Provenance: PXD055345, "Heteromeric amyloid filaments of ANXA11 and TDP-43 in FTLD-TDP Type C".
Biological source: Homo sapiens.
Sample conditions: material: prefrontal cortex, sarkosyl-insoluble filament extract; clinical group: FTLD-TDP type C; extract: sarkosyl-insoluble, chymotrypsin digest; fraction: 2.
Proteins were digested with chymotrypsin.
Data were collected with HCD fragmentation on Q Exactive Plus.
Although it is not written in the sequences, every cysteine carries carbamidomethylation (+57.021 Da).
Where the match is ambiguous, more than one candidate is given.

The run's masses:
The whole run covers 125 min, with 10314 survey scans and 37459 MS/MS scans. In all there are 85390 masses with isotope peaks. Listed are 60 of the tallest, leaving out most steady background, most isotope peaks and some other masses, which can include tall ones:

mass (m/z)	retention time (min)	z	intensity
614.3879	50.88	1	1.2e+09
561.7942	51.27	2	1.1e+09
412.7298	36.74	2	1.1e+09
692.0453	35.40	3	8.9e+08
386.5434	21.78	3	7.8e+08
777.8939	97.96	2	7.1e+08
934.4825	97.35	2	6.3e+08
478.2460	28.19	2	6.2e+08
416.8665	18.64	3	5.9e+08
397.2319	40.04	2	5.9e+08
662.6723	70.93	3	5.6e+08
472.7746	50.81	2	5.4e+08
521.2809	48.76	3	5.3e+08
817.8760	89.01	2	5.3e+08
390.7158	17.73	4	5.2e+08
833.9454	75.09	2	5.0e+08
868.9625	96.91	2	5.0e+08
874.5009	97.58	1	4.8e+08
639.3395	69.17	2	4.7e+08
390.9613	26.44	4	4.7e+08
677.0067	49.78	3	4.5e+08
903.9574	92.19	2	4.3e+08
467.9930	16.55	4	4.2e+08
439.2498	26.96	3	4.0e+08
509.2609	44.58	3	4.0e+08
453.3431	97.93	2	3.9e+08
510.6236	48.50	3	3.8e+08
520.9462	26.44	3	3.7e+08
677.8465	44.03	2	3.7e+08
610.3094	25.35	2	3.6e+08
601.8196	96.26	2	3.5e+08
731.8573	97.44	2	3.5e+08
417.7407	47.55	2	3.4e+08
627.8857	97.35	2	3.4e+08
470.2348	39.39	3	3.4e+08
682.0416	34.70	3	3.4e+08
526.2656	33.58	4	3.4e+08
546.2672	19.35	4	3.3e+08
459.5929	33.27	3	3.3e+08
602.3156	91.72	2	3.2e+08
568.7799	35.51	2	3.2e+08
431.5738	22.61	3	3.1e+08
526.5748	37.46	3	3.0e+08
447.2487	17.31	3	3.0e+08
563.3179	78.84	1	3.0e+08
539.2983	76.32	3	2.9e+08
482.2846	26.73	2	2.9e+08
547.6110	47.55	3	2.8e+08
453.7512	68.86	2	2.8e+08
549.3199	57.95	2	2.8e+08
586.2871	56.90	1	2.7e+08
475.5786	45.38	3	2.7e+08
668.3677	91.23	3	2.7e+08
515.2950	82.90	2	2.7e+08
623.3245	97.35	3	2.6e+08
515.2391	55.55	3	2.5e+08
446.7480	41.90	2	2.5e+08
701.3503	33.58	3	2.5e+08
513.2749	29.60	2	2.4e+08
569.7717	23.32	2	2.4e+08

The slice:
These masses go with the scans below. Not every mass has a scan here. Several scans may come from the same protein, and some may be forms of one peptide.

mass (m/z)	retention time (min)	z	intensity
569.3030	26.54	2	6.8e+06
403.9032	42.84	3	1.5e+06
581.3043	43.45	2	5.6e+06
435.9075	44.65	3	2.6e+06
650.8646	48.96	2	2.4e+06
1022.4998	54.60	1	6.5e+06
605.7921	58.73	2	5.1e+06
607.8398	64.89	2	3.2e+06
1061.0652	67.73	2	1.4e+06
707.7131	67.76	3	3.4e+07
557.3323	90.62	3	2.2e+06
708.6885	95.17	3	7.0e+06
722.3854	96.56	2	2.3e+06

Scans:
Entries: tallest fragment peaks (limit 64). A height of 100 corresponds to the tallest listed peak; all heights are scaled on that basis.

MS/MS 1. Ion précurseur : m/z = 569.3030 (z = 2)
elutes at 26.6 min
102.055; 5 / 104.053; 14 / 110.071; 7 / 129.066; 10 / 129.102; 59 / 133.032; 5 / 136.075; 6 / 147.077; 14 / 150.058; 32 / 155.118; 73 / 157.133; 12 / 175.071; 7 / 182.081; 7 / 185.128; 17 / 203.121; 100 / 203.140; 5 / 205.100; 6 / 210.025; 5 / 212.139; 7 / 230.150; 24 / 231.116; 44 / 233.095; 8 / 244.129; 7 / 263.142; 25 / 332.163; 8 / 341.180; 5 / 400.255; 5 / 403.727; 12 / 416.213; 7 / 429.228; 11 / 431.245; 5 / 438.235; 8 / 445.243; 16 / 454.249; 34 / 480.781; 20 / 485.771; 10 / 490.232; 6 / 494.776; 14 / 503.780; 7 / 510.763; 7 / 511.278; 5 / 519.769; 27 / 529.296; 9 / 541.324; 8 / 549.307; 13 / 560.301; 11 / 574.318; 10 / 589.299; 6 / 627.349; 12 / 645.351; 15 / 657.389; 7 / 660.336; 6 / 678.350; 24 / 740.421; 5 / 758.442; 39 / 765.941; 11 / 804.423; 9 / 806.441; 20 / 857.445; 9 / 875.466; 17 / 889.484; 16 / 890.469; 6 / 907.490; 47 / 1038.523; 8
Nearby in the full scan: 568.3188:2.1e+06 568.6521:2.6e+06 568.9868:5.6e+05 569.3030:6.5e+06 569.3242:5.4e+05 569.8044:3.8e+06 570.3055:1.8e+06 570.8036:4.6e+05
Best candidate: VMTKESKALM (prob. 99%)
Peak annotations:
102.055; 5 [imm. E] / 104.053; 14 [imm. M] / 110.071; 7 [unassigned] / 129.066; 10 [unassigned] / 129.102; 59 [unassigned] / 133.032; 5 [unassigned] / 136.075; 6 [unassigned] / 147.077; 14 [unassigned] / 150.058; 32 [y_1] / 155.118; 73 [unassigned] / 157.133; 12 [internal AL-CO] / 175.071; 7 [unassigned] / 182.081; 7 [unassigned] / 185.128; 17 [internal AL] / 203.121; 100 [a_2] / 203.140; 5 [unassigned] / 205.100; 6 [internal MT-CO] / 210.025; 5 [unassigned] / 212.139; 7 [internal TK-H2O] / 230.150; 24 [internal TK] / 231.116; 44 [b_2] / 233.095; 8 [internal MT] / 244.129; 7 [unassigned] / 263.142; 25 [y_2] / 332.163; 8 [b_3] / 341.180; 5 [unassigned] / 400.255; 5 [internal SKAL] / 403.727; 12 [y_7++] / 416.213; 7 [internal ESKA] / 429.228; 11 [b_8-H2O++] / 431.245; 5 [unassigned] / 438.235; 8 [b_8++] / 445.243; 16 [y_4-NH3] / 454.249; 34 [y_8++] / 480.781; 20 [unassigned] / 485.771; 10 [b_9-H2O++] / 490.232; 6 [internal MTKE] / 494.776; 14 [b_9++] / 503.780; 7 [unassigned] / 510.763; 7 [y_9-H2O++] / 511.278; 5 [unassigned] / 519.769; 27 [y_9++] / 529.296; 9 [unassigned] / 541.324; 8 [unassigned] / 549.307; 13 [y_5] / 560.301; 11 [p-H2O++] / 574.318; 10 [unassigned] / 589.299; 6 [b_5] / 627.349; 12 [unassigned] / 645.351; 15 [unassigned] / 657.389; 7 [unassigned] / 660.336; 6 [y_6-H2O] / 678.350; 24 [y_6] / 740.421; 5 [unassigned] / 758.442; 39 [unassigned] / 765.941; 11 [unassigned] / 804.423; 9 [b_7] / 806.441; 20 [y_7] / 857.445; 9 [b_8-H2O] / 875.466; 17 [b_8] / 889.484; 16 [y_8-H2O] / 890.469; 6 [y_8-NH3] / 907.490; 47 [y_8] / 1038.523; 8 [y_9]

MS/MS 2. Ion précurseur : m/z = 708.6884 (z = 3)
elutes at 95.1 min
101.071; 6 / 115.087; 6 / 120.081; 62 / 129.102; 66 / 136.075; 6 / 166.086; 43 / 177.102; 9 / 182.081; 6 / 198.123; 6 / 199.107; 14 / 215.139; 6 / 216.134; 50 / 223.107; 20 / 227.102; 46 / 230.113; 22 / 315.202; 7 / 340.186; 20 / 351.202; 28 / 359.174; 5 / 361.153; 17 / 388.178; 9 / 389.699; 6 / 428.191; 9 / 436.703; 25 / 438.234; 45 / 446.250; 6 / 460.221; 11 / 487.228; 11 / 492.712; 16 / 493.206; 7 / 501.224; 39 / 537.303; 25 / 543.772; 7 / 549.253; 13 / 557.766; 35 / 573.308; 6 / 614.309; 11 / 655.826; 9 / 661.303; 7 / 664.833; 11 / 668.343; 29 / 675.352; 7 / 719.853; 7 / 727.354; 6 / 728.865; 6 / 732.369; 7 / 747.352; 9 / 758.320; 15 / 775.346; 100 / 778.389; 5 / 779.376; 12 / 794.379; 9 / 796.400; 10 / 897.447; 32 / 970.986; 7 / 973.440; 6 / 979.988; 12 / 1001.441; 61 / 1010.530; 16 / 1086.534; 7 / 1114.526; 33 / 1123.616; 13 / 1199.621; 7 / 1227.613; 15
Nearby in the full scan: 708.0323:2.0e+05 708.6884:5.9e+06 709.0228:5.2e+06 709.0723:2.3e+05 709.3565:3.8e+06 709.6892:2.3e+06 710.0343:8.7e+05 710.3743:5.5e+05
Best candidate: GERFGGGNPELLTQMVSKGF (prob. 99%)
Peak annotations:
101.071; 6 [imm. Q] / 115.087; 6 [unassigned] / 120.081; 62 [imm. F] / 129.102; 66 [unassigned] / 136.075; 6 [unassigned] / 166.086; 43 [y_1] / 177.102; 9 [unassigned] / 182.081; 6 [unassigned] / 198.123; 6 [internal SK-H2O] / 199.107; 14 [internal PE-CO] / 215.139; 6 [internal LT] / 216.134; 50 [internal SK] / 223.107; 20 [y_2] / 227.102; 46 [internal PE] / 230.113; 22 [internal TQ] / 315.202; 7 [internal VSK] / 340.186; 20 [internal PEL] / 351.202; 28 [y_3] / 359.174; 5 [internal QMV] / 361.153; 17 [internal TQM] / 388.178; 9 [b_8++] / 389.699; 6 [y_7-H2O++] / 428.191; 9 [b_9-NH3++] / 436.703; 25 [b_9++] / 438.234; 45 [y_4] / 446.250; 6 [unassigned] / 460.221; 11 [internal TQMV] / 487.228; 11 [unassigned] / 492.712; 16 [b_10-NH3++] / 493.206; 7 [unassigned] / 501.224; 39 [b_10++] / 537.303; 25 [y_5] / 543.772; 7 [unassigned] / 549.253; 13 [b_11-NH3++] / 557.766; 35 [b_11++] / 573.308; 6 [unassigned] / 614.309; 11 [b_12++] / 655.826; 9 [b_13-H2O++] / 661.303; 7 [b_7] / 664.833; 11 [b_13++] / 668.343; 29 [y_6] / 675.352; 7 [y_12++] / 719.853; 7 [b_14-H2O++] / 727.354; 6 [unassigned] / 728.865; 6 [b_14++] / 732.369; 7 [unassigned] / 747.352; 9 [a_8] / 758.320; 15 [b_8-NH3] / 775.346; 100 [b_8] / 778.389; 5 [y_7-H2O] / 779.376; 12 [y_7-NH3] / 794.379; 9 [b_15++] / 796.400; 10 [y_7] / 897.447; 32 [y_8] / 970.986; 7 [b_19-H2O++] / 973.440; 6 [a_10] / 979.988; 12 [b_19++] / 1001.441; 61 [b_10] / 1010.530; 16 [y_9] / 1086.534; 7 [a_11] / 1114.526; 33 [b_11] / 1123.616; 13 [y_10] / 1199.621; 7 [a_12] / 1227.613; 15 [b_12]

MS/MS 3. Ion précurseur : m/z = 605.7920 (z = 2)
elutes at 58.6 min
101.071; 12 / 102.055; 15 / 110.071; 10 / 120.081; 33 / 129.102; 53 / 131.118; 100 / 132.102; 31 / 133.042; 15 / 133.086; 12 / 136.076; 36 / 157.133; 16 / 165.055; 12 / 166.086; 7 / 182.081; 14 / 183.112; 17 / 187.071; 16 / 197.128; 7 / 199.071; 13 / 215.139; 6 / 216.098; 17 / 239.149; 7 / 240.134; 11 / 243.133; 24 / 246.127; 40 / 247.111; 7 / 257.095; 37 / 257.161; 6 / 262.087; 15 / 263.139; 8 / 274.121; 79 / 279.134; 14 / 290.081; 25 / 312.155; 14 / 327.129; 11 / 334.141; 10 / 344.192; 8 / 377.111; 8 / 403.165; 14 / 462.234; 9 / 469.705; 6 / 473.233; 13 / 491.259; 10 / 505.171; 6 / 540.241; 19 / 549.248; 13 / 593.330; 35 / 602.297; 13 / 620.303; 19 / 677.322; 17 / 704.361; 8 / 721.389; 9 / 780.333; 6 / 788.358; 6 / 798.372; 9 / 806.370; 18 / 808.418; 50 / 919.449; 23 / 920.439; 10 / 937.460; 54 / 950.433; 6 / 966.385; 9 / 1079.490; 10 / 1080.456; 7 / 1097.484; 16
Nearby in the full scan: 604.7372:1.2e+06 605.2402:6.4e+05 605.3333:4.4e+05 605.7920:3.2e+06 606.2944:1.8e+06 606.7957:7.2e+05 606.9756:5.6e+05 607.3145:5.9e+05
Best candidate: LCESQKFGEL (prob. 99%)
Peak annotations:
101.071; 12 [imm. Q] / 102.055; 15 [imm. E] / 110.071; 10 [unassigned] / 120.081; 33 [imm. F] / 129.102; 53 [unassigned] / 131.118; 100 [unassigned] / 132.102; 31 [y_1] / 133.042; 15 [imm. C(cam)] / 133.086; 12 [unassigned] / 136.076; 36 [unassigned] / 157.133; 16 [unassigned] / 165.055; 12 [unassigned] / 166.086; 7 [unassigned] / 182.081; 14 [unassigned] / 183.112; 17 [unassigned] / 187.071; 16 [internal GE] / 197.128; 7 [unassigned] / 199.071; 13 [unassigned] / 215.139; 6 [unassigned] / 216.098; 17 [internal SQ] / 239.149; 7 [unassigned] / 240.134; 11 [unassigned] / 243.133; 24 [y_2-H2O] / 246.127; 40 [a_2] / 247.111; 7 [unassigned] / 257.095; 37 [unassigned] / 257.161; 6 [internal QK] / 262.087; 15 [internal CE-CO] / 263.139; 8 [unassigned] / 274.121; 79 [b_2] / 279.134; 14 [unassigned] / 290.081; 25 [internal CE] / 312.155; 14 [unassigned] / 327.129; 11 [unassigned] / 334.141; 10 [internal FGE] / 344.192; 8 [internal SQK] / 377.111; 8 [internal CES] / 403.165; 14 [b_3] / 462.234; 9 [internal KFGE] / 469.705; 6 [unassigned] / 473.233; 13 [internal ESQK] / 491.259; 10 [internal SQKF] / 505.171; 6 [internal CESQ] / 540.241; 19 [b_9++] / 549.248; 13 [y_9++] / 593.330; 35 [y_5] / 602.297; 13 [unassigned] / 620.303; 19 [unassigned] / 677.322; 17 [unassigned] / 704.361; 8 [y_6-NH3] / 721.389; 9 [y_6] / 780.333; 6 [unassigned] / 788.358; 6 [unassigned] / 798.372; 9 [unassigned] / 806.370; 18 [unassigned] / 808.418; 50 [y_7] / 919.449; 23 [y_8-H2O] / 920.439; 10 [y_8-NH3] / 937.460; 54 [y_8] / 950.433; 6 [b_8] / 966.385; 9 [unassigned] / 1079.490; 10 [b_9] / 1080.456; 7 [y_9-NH3] / 1097.484; 16 [y_9]

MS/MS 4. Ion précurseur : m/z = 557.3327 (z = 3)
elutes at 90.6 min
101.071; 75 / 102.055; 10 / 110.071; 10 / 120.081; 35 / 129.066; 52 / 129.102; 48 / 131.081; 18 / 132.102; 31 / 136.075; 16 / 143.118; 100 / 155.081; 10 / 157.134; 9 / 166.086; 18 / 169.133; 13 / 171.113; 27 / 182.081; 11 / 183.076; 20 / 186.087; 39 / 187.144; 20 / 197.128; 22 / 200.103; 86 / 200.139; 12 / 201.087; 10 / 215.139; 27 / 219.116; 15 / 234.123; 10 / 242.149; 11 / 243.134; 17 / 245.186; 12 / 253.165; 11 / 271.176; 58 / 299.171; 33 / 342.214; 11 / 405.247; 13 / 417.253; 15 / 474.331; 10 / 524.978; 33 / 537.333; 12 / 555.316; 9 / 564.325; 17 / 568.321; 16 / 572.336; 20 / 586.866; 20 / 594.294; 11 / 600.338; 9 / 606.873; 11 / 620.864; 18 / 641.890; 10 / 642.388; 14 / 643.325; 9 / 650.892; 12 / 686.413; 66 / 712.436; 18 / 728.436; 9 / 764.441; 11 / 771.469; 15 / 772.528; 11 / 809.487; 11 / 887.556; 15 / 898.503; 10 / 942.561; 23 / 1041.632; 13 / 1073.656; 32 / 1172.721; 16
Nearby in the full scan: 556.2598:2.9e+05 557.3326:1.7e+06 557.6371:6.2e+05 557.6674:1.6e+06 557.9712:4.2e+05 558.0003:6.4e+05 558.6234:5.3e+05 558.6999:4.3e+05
Best candidate: GAGIAQVSVDKGLKTIL (prob. 99%)
Peak annotations:
101.071; 75 [a_2] / 102.055; 10 [unassigned] / 110.071; 10 [unassigned] / 120.081; 35 [unassigned] / 129.066; 52 [b_2] / 129.102; 48 [unassigned] / 131.081; 18 [unassigned] / 132.102; 31 [y_1] / 136.075; 16 [unassigned] / 143.118; 100 [unassigned] / 155.081; 10 [unassigned] / 157.134; 9 [unassigned] / 166.086; 18 [unassigned] / 169.133; 13 [unassigned] / 171.113; 27 [unassigned] / 182.081; 11 [unassigned] / 183.076; 20 [unassigned] / 186.087; 39 [b_3] / 187.144; 20 [unassigned] / 197.128; 22 [unassigned] / 200.103; 86 [unassigned] / 200.139; 12 [unassigned] / 201.087; 10 [unassigned] / 215.139; 27 [unassigned] / 219.116; 15 [unassigned] / 234.123; 10 [unassigned] / 242.149; 11 [internal AGI] / 243.134; 17 [unassigned] / 245.186; 12 [y_2] / 253.165; 11 [unassigned] / 271.176; 58 [a_4] / 299.171; 33 [b_4] / 342.214; 11 [unassigned] / 405.247; 13 [unassigned] / 417.253; 15 [unassigned] / 474.331; 10 [y_4] / 524.978; 33 [unassigned] / 537.333; 12 [y_10++] / 555.316; 9 [unassigned] / 564.325; 17 [unassigned] / 568.321; 16 [unassigned] / 572.336; 20 [unassigned] / 586.866; 20 [y_11++] / 594.294; 11 [unassigned] / 600.338; 9 [unassigned] / 606.873; 11 [unassigned] / 620.864; 18 [unassigned] / 641.890; 10 [y_12-H2O++] / 642.388; 14 [y_12-NH3++] / 643.325; 9 [unassigned] / 650.892; 12 [y_12++] / 686.413; 66 [y_13++] / 712.436; 18 [unassigned] / 728.436; 9 [unassigned] / 764.441; 11 [unassigned] / 771.469; 15 [y_15++] / 772.528; 11 [y_7] / 809.487; 11 [unassigned] / 887.556; 15 [y_8] / 898.503; 10 [unassigned] / 942.561; 23 [unassigned] / 1041.632; 13 [unassigned] / 1073.656; 32 [y_10] / 1172.721; 16 [y_11]

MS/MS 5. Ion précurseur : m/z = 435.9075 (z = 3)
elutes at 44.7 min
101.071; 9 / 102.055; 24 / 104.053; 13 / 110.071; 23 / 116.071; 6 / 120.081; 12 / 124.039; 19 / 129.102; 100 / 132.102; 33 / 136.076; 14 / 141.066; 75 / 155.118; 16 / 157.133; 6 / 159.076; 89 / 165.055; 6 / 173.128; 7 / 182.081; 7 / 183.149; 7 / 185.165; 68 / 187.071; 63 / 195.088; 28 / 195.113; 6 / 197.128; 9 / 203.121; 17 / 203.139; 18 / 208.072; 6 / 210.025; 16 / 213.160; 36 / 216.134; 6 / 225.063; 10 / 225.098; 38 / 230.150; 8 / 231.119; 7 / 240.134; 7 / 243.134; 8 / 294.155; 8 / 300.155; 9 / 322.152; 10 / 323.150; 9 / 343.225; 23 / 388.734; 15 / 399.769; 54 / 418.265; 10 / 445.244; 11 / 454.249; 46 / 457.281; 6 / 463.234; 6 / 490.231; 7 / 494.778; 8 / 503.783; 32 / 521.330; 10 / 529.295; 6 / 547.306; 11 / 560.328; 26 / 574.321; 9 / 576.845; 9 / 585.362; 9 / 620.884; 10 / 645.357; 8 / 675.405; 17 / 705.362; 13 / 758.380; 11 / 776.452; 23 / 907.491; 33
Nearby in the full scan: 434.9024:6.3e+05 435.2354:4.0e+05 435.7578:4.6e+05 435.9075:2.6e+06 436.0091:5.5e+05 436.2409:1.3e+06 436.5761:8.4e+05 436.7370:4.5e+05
Best candidate: GELVMTKESKAL (prob. 99%)
Peak annotations:
101.071; 9 [unassigned] / 102.055; 24 [imm. E] / 104.053; 13 [imm. M] / 110.071; 23 [unassigned] / 116.071; 6 [unassigned] / 120.081; 12 [unassigned] / 124.039; 19 [unassigned] / 129.102; 100 [unassigned] / 132.102; 33 [y_1] / 136.076; 14 [unassigned] / 141.066; 75 [unassigned] / 155.118; 16 [unassigned] / 157.133; 6 [unassigned] / 159.076; 89 [a_2] / 165.055; 6 [unassigned] / 173.128; 7 [unassigned] / 182.081; 7 [unassigned] / 183.149; 7 [unassigned] / 185.165; 68 [unassigned] / 187.071; 63 [b_2] / 195.088; 28 [unassigned] / 195.113; 6 [unassigned] / 197.128; 9 [unassigned] / 203.121; 17 [unassigned] / 203.139; 18 [y_2] / 208.072; 6 [unassigned] / 210.025; 16 [unassigned] / 213.160; 36 [unassigned] / 216.134; 6 [unassigned] / 225.063; 10 [unassigned] / 225.098; 38 [unassigned] / 230.150; 8 [unassigned] / 231.119; 7 [unassigned] / 240.134; 7 [unassigned] / 243.134; 8 [unassigned] / 294.155; 8 [unassigned] / 300.155; 9 [b_3] / 322.152; 10 [unassigned] / 323.150; 9 [unassigned] / 343.225; 23 [unassigned] / 388.734; 15 [unassigned] / 399.769; 54 [unassigned] / 418.265; 10 [y_4] / 445.244; 11 [y_8-H2O++] / 454.249; 46 [y_8++] / 457.281; 6 [unassigned] / 463.234; 6 [unassigned] / 490.231; 7 [internal MTKE] / 494.778; 8 [y_9-H2O++] / 503.783; 32 [y_9++] / 521.330; 10 [unassigned] / 529.295; 6 [y_5-H2O] / 547.306; 11 [y_5] / 560.328; 26 [y_10++] / 574.321; 9 [unassigned] / 576.845; 9 [unassigned] / 585.362; 9 [unassigned] / 620.884; 10 [unassigned] / 645.357; 8 [unassigned] / 675.405; 17 [y_6] / 705.362; 13 [unassigned] / 758.380; 11 [unassigned] / 776.452; 23 [y_7] / 907.491; 33 [y_8]

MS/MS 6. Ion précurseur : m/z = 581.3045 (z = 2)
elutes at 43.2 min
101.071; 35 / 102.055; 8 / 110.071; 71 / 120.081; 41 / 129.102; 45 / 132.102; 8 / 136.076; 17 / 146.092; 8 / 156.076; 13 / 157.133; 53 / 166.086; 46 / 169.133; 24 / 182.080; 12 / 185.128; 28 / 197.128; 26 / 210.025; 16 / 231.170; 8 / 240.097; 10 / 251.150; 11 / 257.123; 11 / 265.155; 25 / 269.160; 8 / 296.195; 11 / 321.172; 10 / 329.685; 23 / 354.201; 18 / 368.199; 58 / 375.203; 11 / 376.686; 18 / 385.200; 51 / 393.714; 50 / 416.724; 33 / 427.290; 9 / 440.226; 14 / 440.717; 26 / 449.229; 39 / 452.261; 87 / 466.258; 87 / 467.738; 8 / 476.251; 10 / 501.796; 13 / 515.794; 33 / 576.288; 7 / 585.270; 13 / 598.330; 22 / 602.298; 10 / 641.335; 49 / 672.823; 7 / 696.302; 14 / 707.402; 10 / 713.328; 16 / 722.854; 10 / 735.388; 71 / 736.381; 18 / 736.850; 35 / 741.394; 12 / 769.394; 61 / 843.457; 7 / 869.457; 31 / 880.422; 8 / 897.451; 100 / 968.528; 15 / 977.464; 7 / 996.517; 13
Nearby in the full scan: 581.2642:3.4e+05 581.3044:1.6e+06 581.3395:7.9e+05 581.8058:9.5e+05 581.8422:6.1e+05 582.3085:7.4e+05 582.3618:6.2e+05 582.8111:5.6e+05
Best candidate: ALDRGQQQVF (prob. 99%)
Peak annotations:
101.071; 35 [imm. Q] / 102.055; 8 [unassigned] / 110.071; 71 [unassigned] / 120.081; 41 [imm. F] / 129.102; 45 [unassigned] / 132.102; 8 [unassigned] / 136.076; 17 [unassigned] / 146.092; 8 [unassigned] / 156.076; 13 [unassigned] / 157.133; 53 [a_2] / 166.086; 46 [y_1] / 169.133; 24 [unassigned] / 182.080; 12 [unassigned] / 185.128; 28 [b_2] / 197.128; 26 [unassigned] / 210.025; 16 [unassigned] / 231.170; 8 [unassigned] / 240.097; 10 [unassigned] / 251.150; 11 [unassigned] / 257.123; 11 [unassigned] / 265.155; 25 [y_2] / 269.160; 8 [unassigned] / 296.195; 11 [unassigned] / 321.172; 10 [b_6++] / 329.685; 23 [unassigned] / 354.201; 18 [unassigned] / 368.199; 58 [unassigned] / 375.203; 11 [y_3-H2O] / 376.686; 18 [b_7-NH3++] / 385.200; 51 [b_7++] / 393.714; 50 [unassigned] / 416.724; 33 [unassigned] / 427.290; 9 [unassigned] / 440.226; 14 [b_8-H2O++] / 440.717; 26 [b_8-NH3++] / 449.229; 39 [b_8++] / 452.261; 87 [unassigned] / 466.258; 87 [unassigned] / 467.738; 8 [unassigned] / 476.251; 10 [unassigned] / 501.796; 13 [unassigned] / 515.794; 33 [unassigned] / 576.288; 7 [unassigned] / 585.270; 13 [unassigned] / 598.330; 22 [unassigned] / 602.298; 10 [unassigned] / 641.335; 49 [b_6] / 672.823; 7 [unassigned] / 696.302; 14 [unassigned] / 707.402; 10 [unassigned] / 713.328; 16 [unassigned] / 722.854; 10 [unassigned] / 735.388; 71 [unassigned] / 736.381; 18 [unassigned] / 736.850; 35 [unassigned] / 741.394; 12 [a_7] / 769.394; 61 [b_7] / 843.457; 7 [unassigned] / 869.457; 31 [a_8] / 880.422; 8 [b_8-NH3] / 897.451; 100 [b_8] / 968.528; 15 [a_9] / 977.464; 7 [unassigned] / 996.517; 13 [b_9]

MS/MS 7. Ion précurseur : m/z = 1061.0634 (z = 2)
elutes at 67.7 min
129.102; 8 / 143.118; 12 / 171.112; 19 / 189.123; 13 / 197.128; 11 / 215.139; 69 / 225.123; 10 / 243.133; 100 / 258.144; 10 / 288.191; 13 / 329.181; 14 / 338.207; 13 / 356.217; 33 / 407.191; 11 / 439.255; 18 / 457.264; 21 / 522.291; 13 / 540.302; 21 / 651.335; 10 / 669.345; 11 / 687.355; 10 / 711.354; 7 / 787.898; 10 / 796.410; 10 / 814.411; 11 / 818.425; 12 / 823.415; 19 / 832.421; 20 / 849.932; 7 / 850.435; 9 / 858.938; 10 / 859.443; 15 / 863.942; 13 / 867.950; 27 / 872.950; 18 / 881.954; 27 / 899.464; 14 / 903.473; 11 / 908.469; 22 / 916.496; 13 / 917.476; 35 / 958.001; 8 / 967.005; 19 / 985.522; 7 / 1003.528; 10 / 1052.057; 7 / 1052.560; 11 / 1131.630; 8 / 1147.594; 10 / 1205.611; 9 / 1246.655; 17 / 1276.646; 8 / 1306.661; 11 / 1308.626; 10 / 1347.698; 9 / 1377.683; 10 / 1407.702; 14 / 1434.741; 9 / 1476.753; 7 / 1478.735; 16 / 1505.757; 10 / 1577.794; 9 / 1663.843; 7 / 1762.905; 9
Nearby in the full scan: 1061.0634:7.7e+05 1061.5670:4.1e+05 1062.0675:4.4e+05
Best candidate: EIITTEKTSKDTSASAVAVGL (prob. 99%)
Peak annotations:
129.102; 8 [unassigned] / 143.118; 12 [unassigned] / 171.112; 19 [y_2-H2O] / 189.123; 13 [y_2] / 197.128; 11 [unassigned] / 215.139; 69 [a_2] / 225.123; 10 [b_2-H2O] / 243.133; 100 [b_2] / 258.144; 10 [internal EK] / 288.191; 13 [y_3] / 329.181; 14 [internal ASAV] / 338.207; 13 [b_3-H2O] / 356.217; 33 [b_3] / 407.191; 11 [unassigned] / 439.255; 18 [b_4-H2O] / 457.264; 21 [b_4] / 522.291; 13 [unassigned] / 540.302; 21 [b_5-H2O] / 651.335; 10 [unassigned] / 669.345; 11 [b_6-H2O] / 687.355; 10 [b_6] / 711.354; 7 [unassigned] / 787.898; 10 [b_15-H2O++] / 796.410; 10 [unassigned] / 814.411; 11 [unassigned] / 818.425; 12 [unassigned] / 823.415; 19 [b_16-H2O++] / 832.421; 20 [b_16++] / 849.932; 7 [unassigned] / 850.435; 9 [unassigned] / 858.938; 10 [unassigned] / 859.443; 15 [unassigned] / 863.942; 13 [unassigned] / 867.950; 27 [unassigned] / 872.950; 18 [b_17-H2O++] / 881.954; 27 [b_17++] / 899.464; 14 [b_8-NH3] / 903.473; 11 [unassigned] / 908.469; 22 [b_18-H2O++] / 916.496; 13 [b_8] / 917.476; 35 [b_18++] / 958.001; 8 [b_19-H2O++] / 967.005; 19 [b_19++] / 985.522; 7 [b_9-H2O] / 1003.528; 10 [b_9] / 1052.057; 7 [p-H2O++] / 1052.560; 11 [p-NH3++] / 1131.630; 8 [b_10] / 1147.594; 10 [unassigned] / 1205.611; 9 [unassigned] / 1246.655; 17 [b_11] / 1276.646; 8 [unassigned] / 1306.661; 11 [unassigned] / 1308.626; 10 [unassigned] / 1347.698; 9 [b_12] / 1377.683; 10 [unassigned] / 1407.702; 14 [unassigned] / 1434.741; 9 [b_13] / 1476.753; 7 [unassigned] / 1478.735; 16 [unassigned] / 1505.757; 10 [b_14] / 1577.794; 9 [unassigned] / 1663.843; 7 [b_16] / 1762.905; 9 [b_17]

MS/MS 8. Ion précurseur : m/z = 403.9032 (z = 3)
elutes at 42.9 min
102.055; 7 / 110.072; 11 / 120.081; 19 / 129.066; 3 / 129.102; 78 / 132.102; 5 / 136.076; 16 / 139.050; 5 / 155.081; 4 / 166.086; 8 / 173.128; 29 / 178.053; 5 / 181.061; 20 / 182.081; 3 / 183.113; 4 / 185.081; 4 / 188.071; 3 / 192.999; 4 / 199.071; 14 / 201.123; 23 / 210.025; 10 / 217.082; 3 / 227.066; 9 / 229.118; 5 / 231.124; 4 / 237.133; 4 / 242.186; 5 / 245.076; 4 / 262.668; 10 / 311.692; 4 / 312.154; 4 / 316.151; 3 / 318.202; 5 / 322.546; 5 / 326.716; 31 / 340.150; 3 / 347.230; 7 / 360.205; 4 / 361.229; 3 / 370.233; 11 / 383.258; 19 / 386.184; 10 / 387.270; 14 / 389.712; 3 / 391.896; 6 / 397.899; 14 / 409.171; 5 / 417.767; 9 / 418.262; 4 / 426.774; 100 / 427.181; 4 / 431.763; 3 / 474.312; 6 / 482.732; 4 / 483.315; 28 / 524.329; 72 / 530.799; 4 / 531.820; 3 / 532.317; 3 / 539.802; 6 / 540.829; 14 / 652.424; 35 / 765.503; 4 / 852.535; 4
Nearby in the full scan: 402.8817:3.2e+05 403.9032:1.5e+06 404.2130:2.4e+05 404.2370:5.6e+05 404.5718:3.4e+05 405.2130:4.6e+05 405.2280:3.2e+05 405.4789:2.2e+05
Best candidate: EDLSLKHRVL (prob. 99%)
Peak annotations:
102.055; 7 [a_1] / 110.072; 11 [imm. H] / 120.081; 19 [unassigned] / 129.066; 3 [unassigned] / 129.102; 78 [unassigned] / 132.102; 5 [y_1] / 136.076; 16 [unassigned] / 139.050; 5 [unassigned] / 155.081; 4 [unassigned] / 166.086; 8 [unassigned] / 173.128; 29 [internal LS-CO] / 178.053; 5 [unassigned] / 181.061; 20 [unassigned] / 182.081; 3 [unassigned] / 183.113; 4 [internal LS-H2O] / 185.081; 4 [unassigned] / 188.071; 3 [unassigned] / 192.999; 4 [unassigned] / 199.071; 14 [unassigned] / 201.123; 23 [internal LS] / 210.025; 10 [unassigned] / 217.082; 3 [a_2] / 227.066; 9 [b_2-H2O] / 229.118; 5 [internal DL] / 231.124; 4 [unassigned] / 237.133; 4 [unassigned] / 242.186; 5 [internal LK] / 245.076; 4 [b_2] / 262.668; 10 [y_4++] / 311.692; 4 [unassigned] / 312.154; 4 [unassigned] / 316.151; 3 [internal DLS] / 318.202; 5 [y_5-NH3++] / 322.546; 5 [y_8+++] / 326.716; 31 [y_5++] / 340.150; 3 [b_3-H2O] / 347.230; 7 [unassigned] / 360.205; 4 [unassigned] / 361.229; 3 [unassigned] / 370.233; 11 [unassigned] / 383.258; 19 [y_6++] / 386.184; 10 [unassigned] / 387.270; 14 [y_3] / 389.712; 3 [unassigned] / 391.896; 6 [unassigned] / 397.899; 14 [p-H2O+++] / 409.171; 5 [unassigned] / 417.767; 9 [y_7-H2O++] / 418.262; 4 [y_7-NH3++] / 426.774; 100 [y_7++] / 427.181; 4 [b_4-H2O] / 431.763; 3 [unassigned] / 474.312; 6 [y_8-H2O++] / 482.732; 4 [unassigned] / 483.315; 28 [y_8++] / 524.329; 72 [y_4] / 530.799; 4 [b_9-H2O++] / 531.820; 3 [y_9-H2O++] / 532.317; 3 [y_9-NH3++] / 539.802; 6 [b_9++] / 540.829; 14 [y_9++] / 652.424; 35 [y_5] / 765.503; 4 [y_6] / 852.535; 4 [y_7]

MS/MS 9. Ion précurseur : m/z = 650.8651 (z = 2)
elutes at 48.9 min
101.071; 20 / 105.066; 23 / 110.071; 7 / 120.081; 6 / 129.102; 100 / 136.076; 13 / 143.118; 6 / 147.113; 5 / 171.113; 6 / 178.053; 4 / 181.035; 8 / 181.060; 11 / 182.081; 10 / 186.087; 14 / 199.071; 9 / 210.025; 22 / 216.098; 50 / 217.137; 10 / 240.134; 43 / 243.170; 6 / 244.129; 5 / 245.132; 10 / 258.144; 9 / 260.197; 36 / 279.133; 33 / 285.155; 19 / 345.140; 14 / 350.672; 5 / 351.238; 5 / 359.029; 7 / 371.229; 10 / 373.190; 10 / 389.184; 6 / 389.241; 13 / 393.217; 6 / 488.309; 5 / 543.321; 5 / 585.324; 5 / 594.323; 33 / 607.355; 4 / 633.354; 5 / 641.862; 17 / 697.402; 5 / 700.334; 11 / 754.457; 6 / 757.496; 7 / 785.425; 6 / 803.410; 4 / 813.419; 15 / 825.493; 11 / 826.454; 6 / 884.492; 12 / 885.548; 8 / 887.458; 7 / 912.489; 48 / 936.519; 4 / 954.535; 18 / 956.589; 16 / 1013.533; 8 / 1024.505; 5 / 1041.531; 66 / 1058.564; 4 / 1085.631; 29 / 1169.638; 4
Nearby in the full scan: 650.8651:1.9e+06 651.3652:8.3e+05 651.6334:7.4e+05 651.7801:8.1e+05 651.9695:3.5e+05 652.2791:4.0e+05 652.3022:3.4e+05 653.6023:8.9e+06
Best candidate: SQEAQRIVEKL (prob. 99%)
Peak annotations:
101.071; 20 [imm. Q] / 105.066; 23 [unassigned] / 110.071; 7 [unassigned] / 120.081; 6 [unassigned] / 129.102; 100 [unassigned] / 136.076; 13 [unassigned] / 143.118; 6 [unassigned] / 147.113; 5 [unassigned] / 171.113; 6 [unassigned] / 178.053; 4 [unassigned] / 181.035; 8 [unassigned] / 181.060; 11 [unassigned] / 182.081; 10 [unassigned] / 186.087; 14 [unassigned] / 199.071; 9 [b_2-NH3] / 210.025; 22 [unassigned] / 216.098; 50 [b_2] / 217.137; 10 [unassigned] / 240.134; 43 [internal EK-H2O] / 243.170; 6 [y_2-NH3] / 244.129; 5 [unassigned] / 245.132; 10 [unassigned] / 258.144; 9 [internal EK] / 260.197; 36 [y_2] / 279.133; 33 [unassigned] / 285.155; 19 [unassigned] / 345.140; 14 [b_3] / 350.672; 5 [b_6++] / 351.238; 5 [unassigned] / 359.029; 7 [unassigned] / 371.229; 10 [y_3-H2O] / 373.190; 10 [unassigned] / 389.184; 6 [unassigned] / 389.241; 13 [y_3] / 393.217; 6 [unassigned] / 488.309; 5 [y_4] / 543.321; 5 [y_9++] / 585.324; 5 [b_10++] / 594.323; 33 [unassigned] / 607.355; 4 [y_10++] / 633.354; 5 [unassigned] / 641.862; 17 [p-H2O++] / 697.402; 5 [unassigned] / 700.334; 11 [b_6] / 754.457; 6 [unassigned] / 757.496; 7 [y_6] / 785.425; 6 [a_7] / 803.410; 4 [unassigned] / 813.419; 15 [b_7] / 825.493; 11 [unassigned] / 826.454; 6 [unassigned] / 884.492; 12 [a_8] / 885.548; 8 [y_7] / 887.458; 7 [unassigned] / 912.489; 48 [b_8] / 936.519; 4 [unassigned] / 954.535; 18 [unassigned] / 956.589; 16 [y_8] / 1013.533; 8 [a_9] / 1024.505; 5 [b_9-NH3] / 1041.531; 66 [b_9] / 1058.564; 4 [unassigned] / 1085.631; 29 [y_9] / 1169.638; 4 [b_10]

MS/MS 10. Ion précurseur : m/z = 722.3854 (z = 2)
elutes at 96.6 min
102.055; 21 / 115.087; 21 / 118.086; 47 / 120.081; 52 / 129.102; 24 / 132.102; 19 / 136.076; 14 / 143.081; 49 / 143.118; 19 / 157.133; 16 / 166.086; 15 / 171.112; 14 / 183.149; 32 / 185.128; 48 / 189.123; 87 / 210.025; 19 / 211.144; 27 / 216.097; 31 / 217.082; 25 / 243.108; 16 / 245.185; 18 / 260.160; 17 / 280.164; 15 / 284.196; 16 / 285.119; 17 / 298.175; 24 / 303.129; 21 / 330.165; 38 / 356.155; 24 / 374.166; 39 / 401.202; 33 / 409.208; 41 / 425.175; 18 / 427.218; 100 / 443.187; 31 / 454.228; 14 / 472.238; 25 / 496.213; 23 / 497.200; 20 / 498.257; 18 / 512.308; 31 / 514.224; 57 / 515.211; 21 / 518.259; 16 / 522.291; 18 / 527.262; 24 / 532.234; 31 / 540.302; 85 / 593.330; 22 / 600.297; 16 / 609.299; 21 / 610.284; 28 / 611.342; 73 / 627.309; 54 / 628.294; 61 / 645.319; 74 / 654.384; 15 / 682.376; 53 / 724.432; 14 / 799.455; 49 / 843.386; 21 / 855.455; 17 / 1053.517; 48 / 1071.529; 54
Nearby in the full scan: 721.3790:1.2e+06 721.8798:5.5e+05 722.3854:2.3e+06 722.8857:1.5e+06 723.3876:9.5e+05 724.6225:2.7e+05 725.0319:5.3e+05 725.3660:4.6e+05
Best candidate: ASNTSALPISEIAAV (prob. 99%)
Peak annotations:
102.055; 21 [imm. E] / 115.087; 21 [unassigned] / 118.086; 47 [y_1] / 120.081; 52 [unassigned] / 129.102; 24 [unassigned] / 132.102; 19 [unassigned] / 136.076; 14 [unassigned] / 143.081; 49 [unassigned] / 143.118; 19 [unassigned] / 157.133; 16 [unassigned] / 166.086; 15 [unassigned] / 171.112; 14 [y_2-H2O] / 183.149; 32 [unassigned] / 185.128; 48 [unassigned] / 189.123; 87 [y_2] / 210.025; 19 [unassigned] / 211.144; 27 [unassigned] / 216.097; 31 [unassigned] / 217.082; 25 [unassigned] / 243.108; 16 [unassigned] / 245.185; 18 [unassigned] / 260.160; 17 [y_3] / 280.164; 15 [internal PIS-H2O] / 284.196; 16 [unassigned] / 285.119; 17 [internal SNT-H2O] / 298.175; 24 [internal PIS] / 303.129; 21 [internal SNT] / 330.165; 38 [internal ISE] / 356.155; 24 [b_4-H2O] / 374.166; 39 [b_4] / 401.202; 33 [internal SEIA] / 409.208; 41 [unassigned] / 425.175; 18 [unassigned] / 427.218; 100 [internal PISE] / 443.187; 31 [b_5-H2O] / 454.228; 14 [unassigned] / 472.238; 25 [unassigned] / 496.213; 23 [unassigned] / 497.200; 20 [unassigned] / 498.257; 18 [unassigned] / 512.308; 31 [unassigned] / 514.224; 57 [b_6-H2O] / 515.211; 21 [b_6-NH3] / 518.259; 16 [unassigned] / 522.291; 18 [unassigned] / 527.262; 24 [unassigned] / 532.234; 31 [b_6] / 540.302; 85 [internal PISEI] / 593.330; 22 [unassigned] / 600.297; 16 [unassigned] / 609.299; 21 [unassigned] / 610.284; 28 [unassigned] / 611.342; 73 [internal PISEIA] / 627.309; 54 [b_7-H2O] / 628.294; 61 [b_7-NH3] / 645.319; 74 [b_7] / 654.384; 15 [unassigned] / 682.376; 53 [unassigned] / 724.432; 14 [unassigned] / 799.455; 49 [y_8] / 843.386; 21 [unassigned] / 855.455; 17 [b_9] / 1053.517; 48 [b_11-H2O] / 1071.529; 54 [b_11]

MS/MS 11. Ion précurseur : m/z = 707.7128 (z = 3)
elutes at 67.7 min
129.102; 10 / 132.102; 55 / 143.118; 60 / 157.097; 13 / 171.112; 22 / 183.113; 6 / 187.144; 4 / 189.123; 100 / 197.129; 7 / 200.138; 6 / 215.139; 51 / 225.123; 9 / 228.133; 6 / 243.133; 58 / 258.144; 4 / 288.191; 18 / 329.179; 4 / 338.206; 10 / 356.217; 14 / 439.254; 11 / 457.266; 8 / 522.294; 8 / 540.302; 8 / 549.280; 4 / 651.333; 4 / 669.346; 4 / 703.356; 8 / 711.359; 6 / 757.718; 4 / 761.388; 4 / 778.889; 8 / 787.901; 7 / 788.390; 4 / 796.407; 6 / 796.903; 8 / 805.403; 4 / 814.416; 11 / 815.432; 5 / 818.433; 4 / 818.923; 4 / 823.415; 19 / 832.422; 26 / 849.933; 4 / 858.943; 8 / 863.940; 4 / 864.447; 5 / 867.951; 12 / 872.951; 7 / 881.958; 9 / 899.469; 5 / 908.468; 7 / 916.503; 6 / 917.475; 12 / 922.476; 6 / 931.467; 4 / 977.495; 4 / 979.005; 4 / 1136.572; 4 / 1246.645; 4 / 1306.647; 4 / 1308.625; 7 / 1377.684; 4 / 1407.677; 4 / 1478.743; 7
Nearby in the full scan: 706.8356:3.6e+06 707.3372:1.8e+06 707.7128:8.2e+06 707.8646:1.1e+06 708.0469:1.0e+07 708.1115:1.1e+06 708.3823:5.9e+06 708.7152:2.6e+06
Same neutral mass as scan 7, in a different charge state and at about the same time. Shared peaks include scan 7's b_4, b_8, b_11, b_16++, b_17++, b_18++, y_2 and y_3.
Best candidate: EIITTEKTSKDTSASAVAVGL (prob. 99%)
Peak annotations:
129.102; 10 [internal VG-CO] / 132.102; 55 [y_1] / 143.118; 60 [unassigned] / 157.097; 13 [internal VG] / 171.112; 22 [y_2-H2O] / 183.113; 6 [unassigned] / 187.144; 4 [unassigned] / 189.123; 100 [y_2] / 197.129; 7 [unassigned] / 200.138; 6 [unassigned] / 215.139; 51 [a_2] / 225.123; 9 [b_2-H2O] / 228.133; 6 [internal AVG] / 243.133; 58 [b_2] / 258.144; 4 [internal EK] / 288.191; 18 [y_3] / 329.179; 4 [internal ASAV] / 338.206; 10 [b_3-H2O] / 356.217; 14 [b_3] / 439.254; 11 [b_4-H2O] / 457.266; 8 [b_4] / 522.294; 8 [unassigned] / 540.302; 8 [b_5-H2O] / 549.280; 4 [unassigned] / 651.333; 4 [unassigned] / 669.346; 4 [b_6-H2O] / 703.356; 8 [unassigned] / 711.359; 6 [unassigned] / 757.718; 4 [unassigned] / 761.388; 4 [unassigned] / 778.889; 8 [unassigned] / 787.901; 7 [b_15-H2O++] / 788.390; 4 [b_15-NH3++] / 796.407; 6 [unassigned] / 796.903; 8 [b_15++] / 805.403; 4 [unassigned] / 814.416; 11 [unassigned] / 815.432; 5 [unassigned] / 818.433; 4 [unassigned] / 818.923; 4 [unassigned] / 823.415; 19 [b_16-H2O++] / 832.422; 26 [b_16++] / 849.933; 4 [unassigned] / 858.943; 8 [unassigned] / 863.940; 4 [unassigned] / 864.447; 5 [unassigned] / 867.951; 12 [unassigned] / 872.951; 7 [b_17-H2O++] / 881.958; 9 [b_17++] / 899.469; 5 [b_8-NH3] / 908.468; 7 [b_18-H2O++] / 916.503; 6 [b_8] / 917.475; 12 [b_18++] / 922.476; 6 [unassigned] / 931.467; 4 [unassigned] / 977.495; 4 [unassigned] / 979.005; 4 [unassigned] / 1136.572; 4 [unassigned] / 1246.645; 4 [b_11] / 1306.647; 4 [unassigned] / 1308.625; 7 [unassigned] / 1377.684; 4 [unassigned] / 1407.677; 4 [unassigned] / 1478.743; 7 [unassigned]

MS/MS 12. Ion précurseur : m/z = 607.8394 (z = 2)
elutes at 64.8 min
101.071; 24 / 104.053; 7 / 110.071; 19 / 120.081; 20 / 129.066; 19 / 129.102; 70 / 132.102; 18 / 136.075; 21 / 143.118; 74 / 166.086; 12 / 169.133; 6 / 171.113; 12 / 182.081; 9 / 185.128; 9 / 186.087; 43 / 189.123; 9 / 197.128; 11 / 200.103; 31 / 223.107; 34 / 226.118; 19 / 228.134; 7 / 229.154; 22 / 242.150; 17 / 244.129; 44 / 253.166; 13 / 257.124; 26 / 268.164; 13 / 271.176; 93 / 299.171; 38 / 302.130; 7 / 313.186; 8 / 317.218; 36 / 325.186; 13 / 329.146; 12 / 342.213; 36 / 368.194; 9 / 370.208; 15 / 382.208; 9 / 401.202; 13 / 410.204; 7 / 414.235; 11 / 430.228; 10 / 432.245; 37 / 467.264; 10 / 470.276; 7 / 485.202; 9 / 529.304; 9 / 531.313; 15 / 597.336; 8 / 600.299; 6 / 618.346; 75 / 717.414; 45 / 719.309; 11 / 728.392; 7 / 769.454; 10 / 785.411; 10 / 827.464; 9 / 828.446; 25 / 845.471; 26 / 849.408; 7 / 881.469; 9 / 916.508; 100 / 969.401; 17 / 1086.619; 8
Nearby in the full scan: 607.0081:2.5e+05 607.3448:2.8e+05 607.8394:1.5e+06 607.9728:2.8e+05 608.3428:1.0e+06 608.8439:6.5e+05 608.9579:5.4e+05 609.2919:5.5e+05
Compared with scan 4, the neutral mass is about 455.31 Da lighter. Recurring here: scan 4's b_2, b_3, b_4 and y_1. Moved by the same mass: that scan's y_7 to 317.218 (y_3 here), y_8 to 432.245 (y_4 here), y_10 to 618.346 (y_6 here), y_11 to 717.414 (y_7 here).
Best candidate: GAGIAQVSVDKGL (prob. 99%)
Peak annotations:
101.071; 24 [a_2] / 104.053; 7 [unassigned] / 110.071; 19 [unassigned] / 120.081; 20 [unassigned] / 129.066; 19 [b_2] / 129.102; 70 [unassigned] / 132.102; 18 [y_1] / 136.075; 21 [unassigned] / 143.118; 74 [unassigned] / 166.086; 12 [unassigned] / 169.133; 6 [unassigned] / 171.113; 12 [y_2-H2O] / 182.081; 9 [unassigned] / 185.128; 9 [internal IA] / 186.087; 43 [b_3] / 189.123; 9 [y_2] / 197.128; 11 [unassigned] / 200.103; 31 [internal AQ] / 223.107; 34 [unassigned] / 226.118; 19 [unassigned] / 228.134; 7 [internal QV] / 229.154; 22 [unassigned] / 242.150; 17 [internal AGI] / 244.129; 44 [internal DK] / 253.166; 13 [unassigned] / 257.124; 26 [unassigned] / 268.164; 13 [unassigned] / 271.176; 93 [a_4] / 299.171; 38 [b_4] / 302.130; 7 [unassigned] / 313.186; 8 [internal IAQ] / 317.218; 36 [y_3] / 325.186; 13 [unassigned] / 329.146; 12 [unassigned] / 342.213; 36 [a_5] / 368.194; 9 [unassigned] / 370.208; 15 [b_5] / 382.208; 9 [unassigned] / 401.202; 13 [internal VSVD] / 410.204; 7 [unassigned] / 414.235; 11 [y_4-H2O] / 430.228; 10 [internal SVDK] / 432.245; 37 [y_4] / 467.264; 10 [unassigned] / 470.276; 7 [unassigned] / 485.202; 9 [unassigned] / 529.304; 9 [unassigned] / 531.313; 15 [y_5] / 597.336; 8 [b_7] / 600.299; 6 [unassigned] / 618.346; 75 [y_6] / 717.414; 45 [y_7] / 719.309; 11 [unassigned] / 728.392; 7 [unassigned] / 769.454; 10 [unassigned] / 785.411; 10 [unassigned] / 827.464; 9 [y_8-H2O] / 828.446; 25 [y_8-NH3] / 845.471; 26 [y_8] / 849.408; 7 [unassigned] / 881.469; 9 [unassigned] / 916.508; 100 [y_9] / 969.401; 17 [unassigned] / 1086.619; 8 [y_11]

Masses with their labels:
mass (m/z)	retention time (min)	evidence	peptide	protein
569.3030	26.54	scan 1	VMTKESKALM	HADHA
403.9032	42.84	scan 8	EDLSLKHRVL	HADHA
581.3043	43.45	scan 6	ALDRGQQQVF	HADHA
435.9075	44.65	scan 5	GELVMTKESKAL	HADHA
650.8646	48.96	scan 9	SQEAQRIVEKL	HADHA
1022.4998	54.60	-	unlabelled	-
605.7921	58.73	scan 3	LCESQKFGEL	HADHA
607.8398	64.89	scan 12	GAGIAQVSVDKGL	HADHA
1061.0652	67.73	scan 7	EIITTEKTSKDTSASAVAVGL	HADHA
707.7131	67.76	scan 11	EIITTEKTSKDTSASAVAVGL	HADHA
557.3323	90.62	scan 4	GAGIAQVSVDKGLKTIL	HADHA
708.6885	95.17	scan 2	GERFGGGNPELLTQMVSKGF	HADHA
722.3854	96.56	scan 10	ASNTSALPISEIAAV	HADHA

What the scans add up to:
- Scans 1, 2, 3, 4, 5, 6, 7, 8, 9, 10, 11 and 12: 11 peptides of Trifunctional enzyme subunit alpha, mitochondrial (HADHA, P40939). These scans cover residues 120-130, 321-340, 373-389, 396-405, 450-459, 473-487, 510-530 and 608-627 of its 763 residues.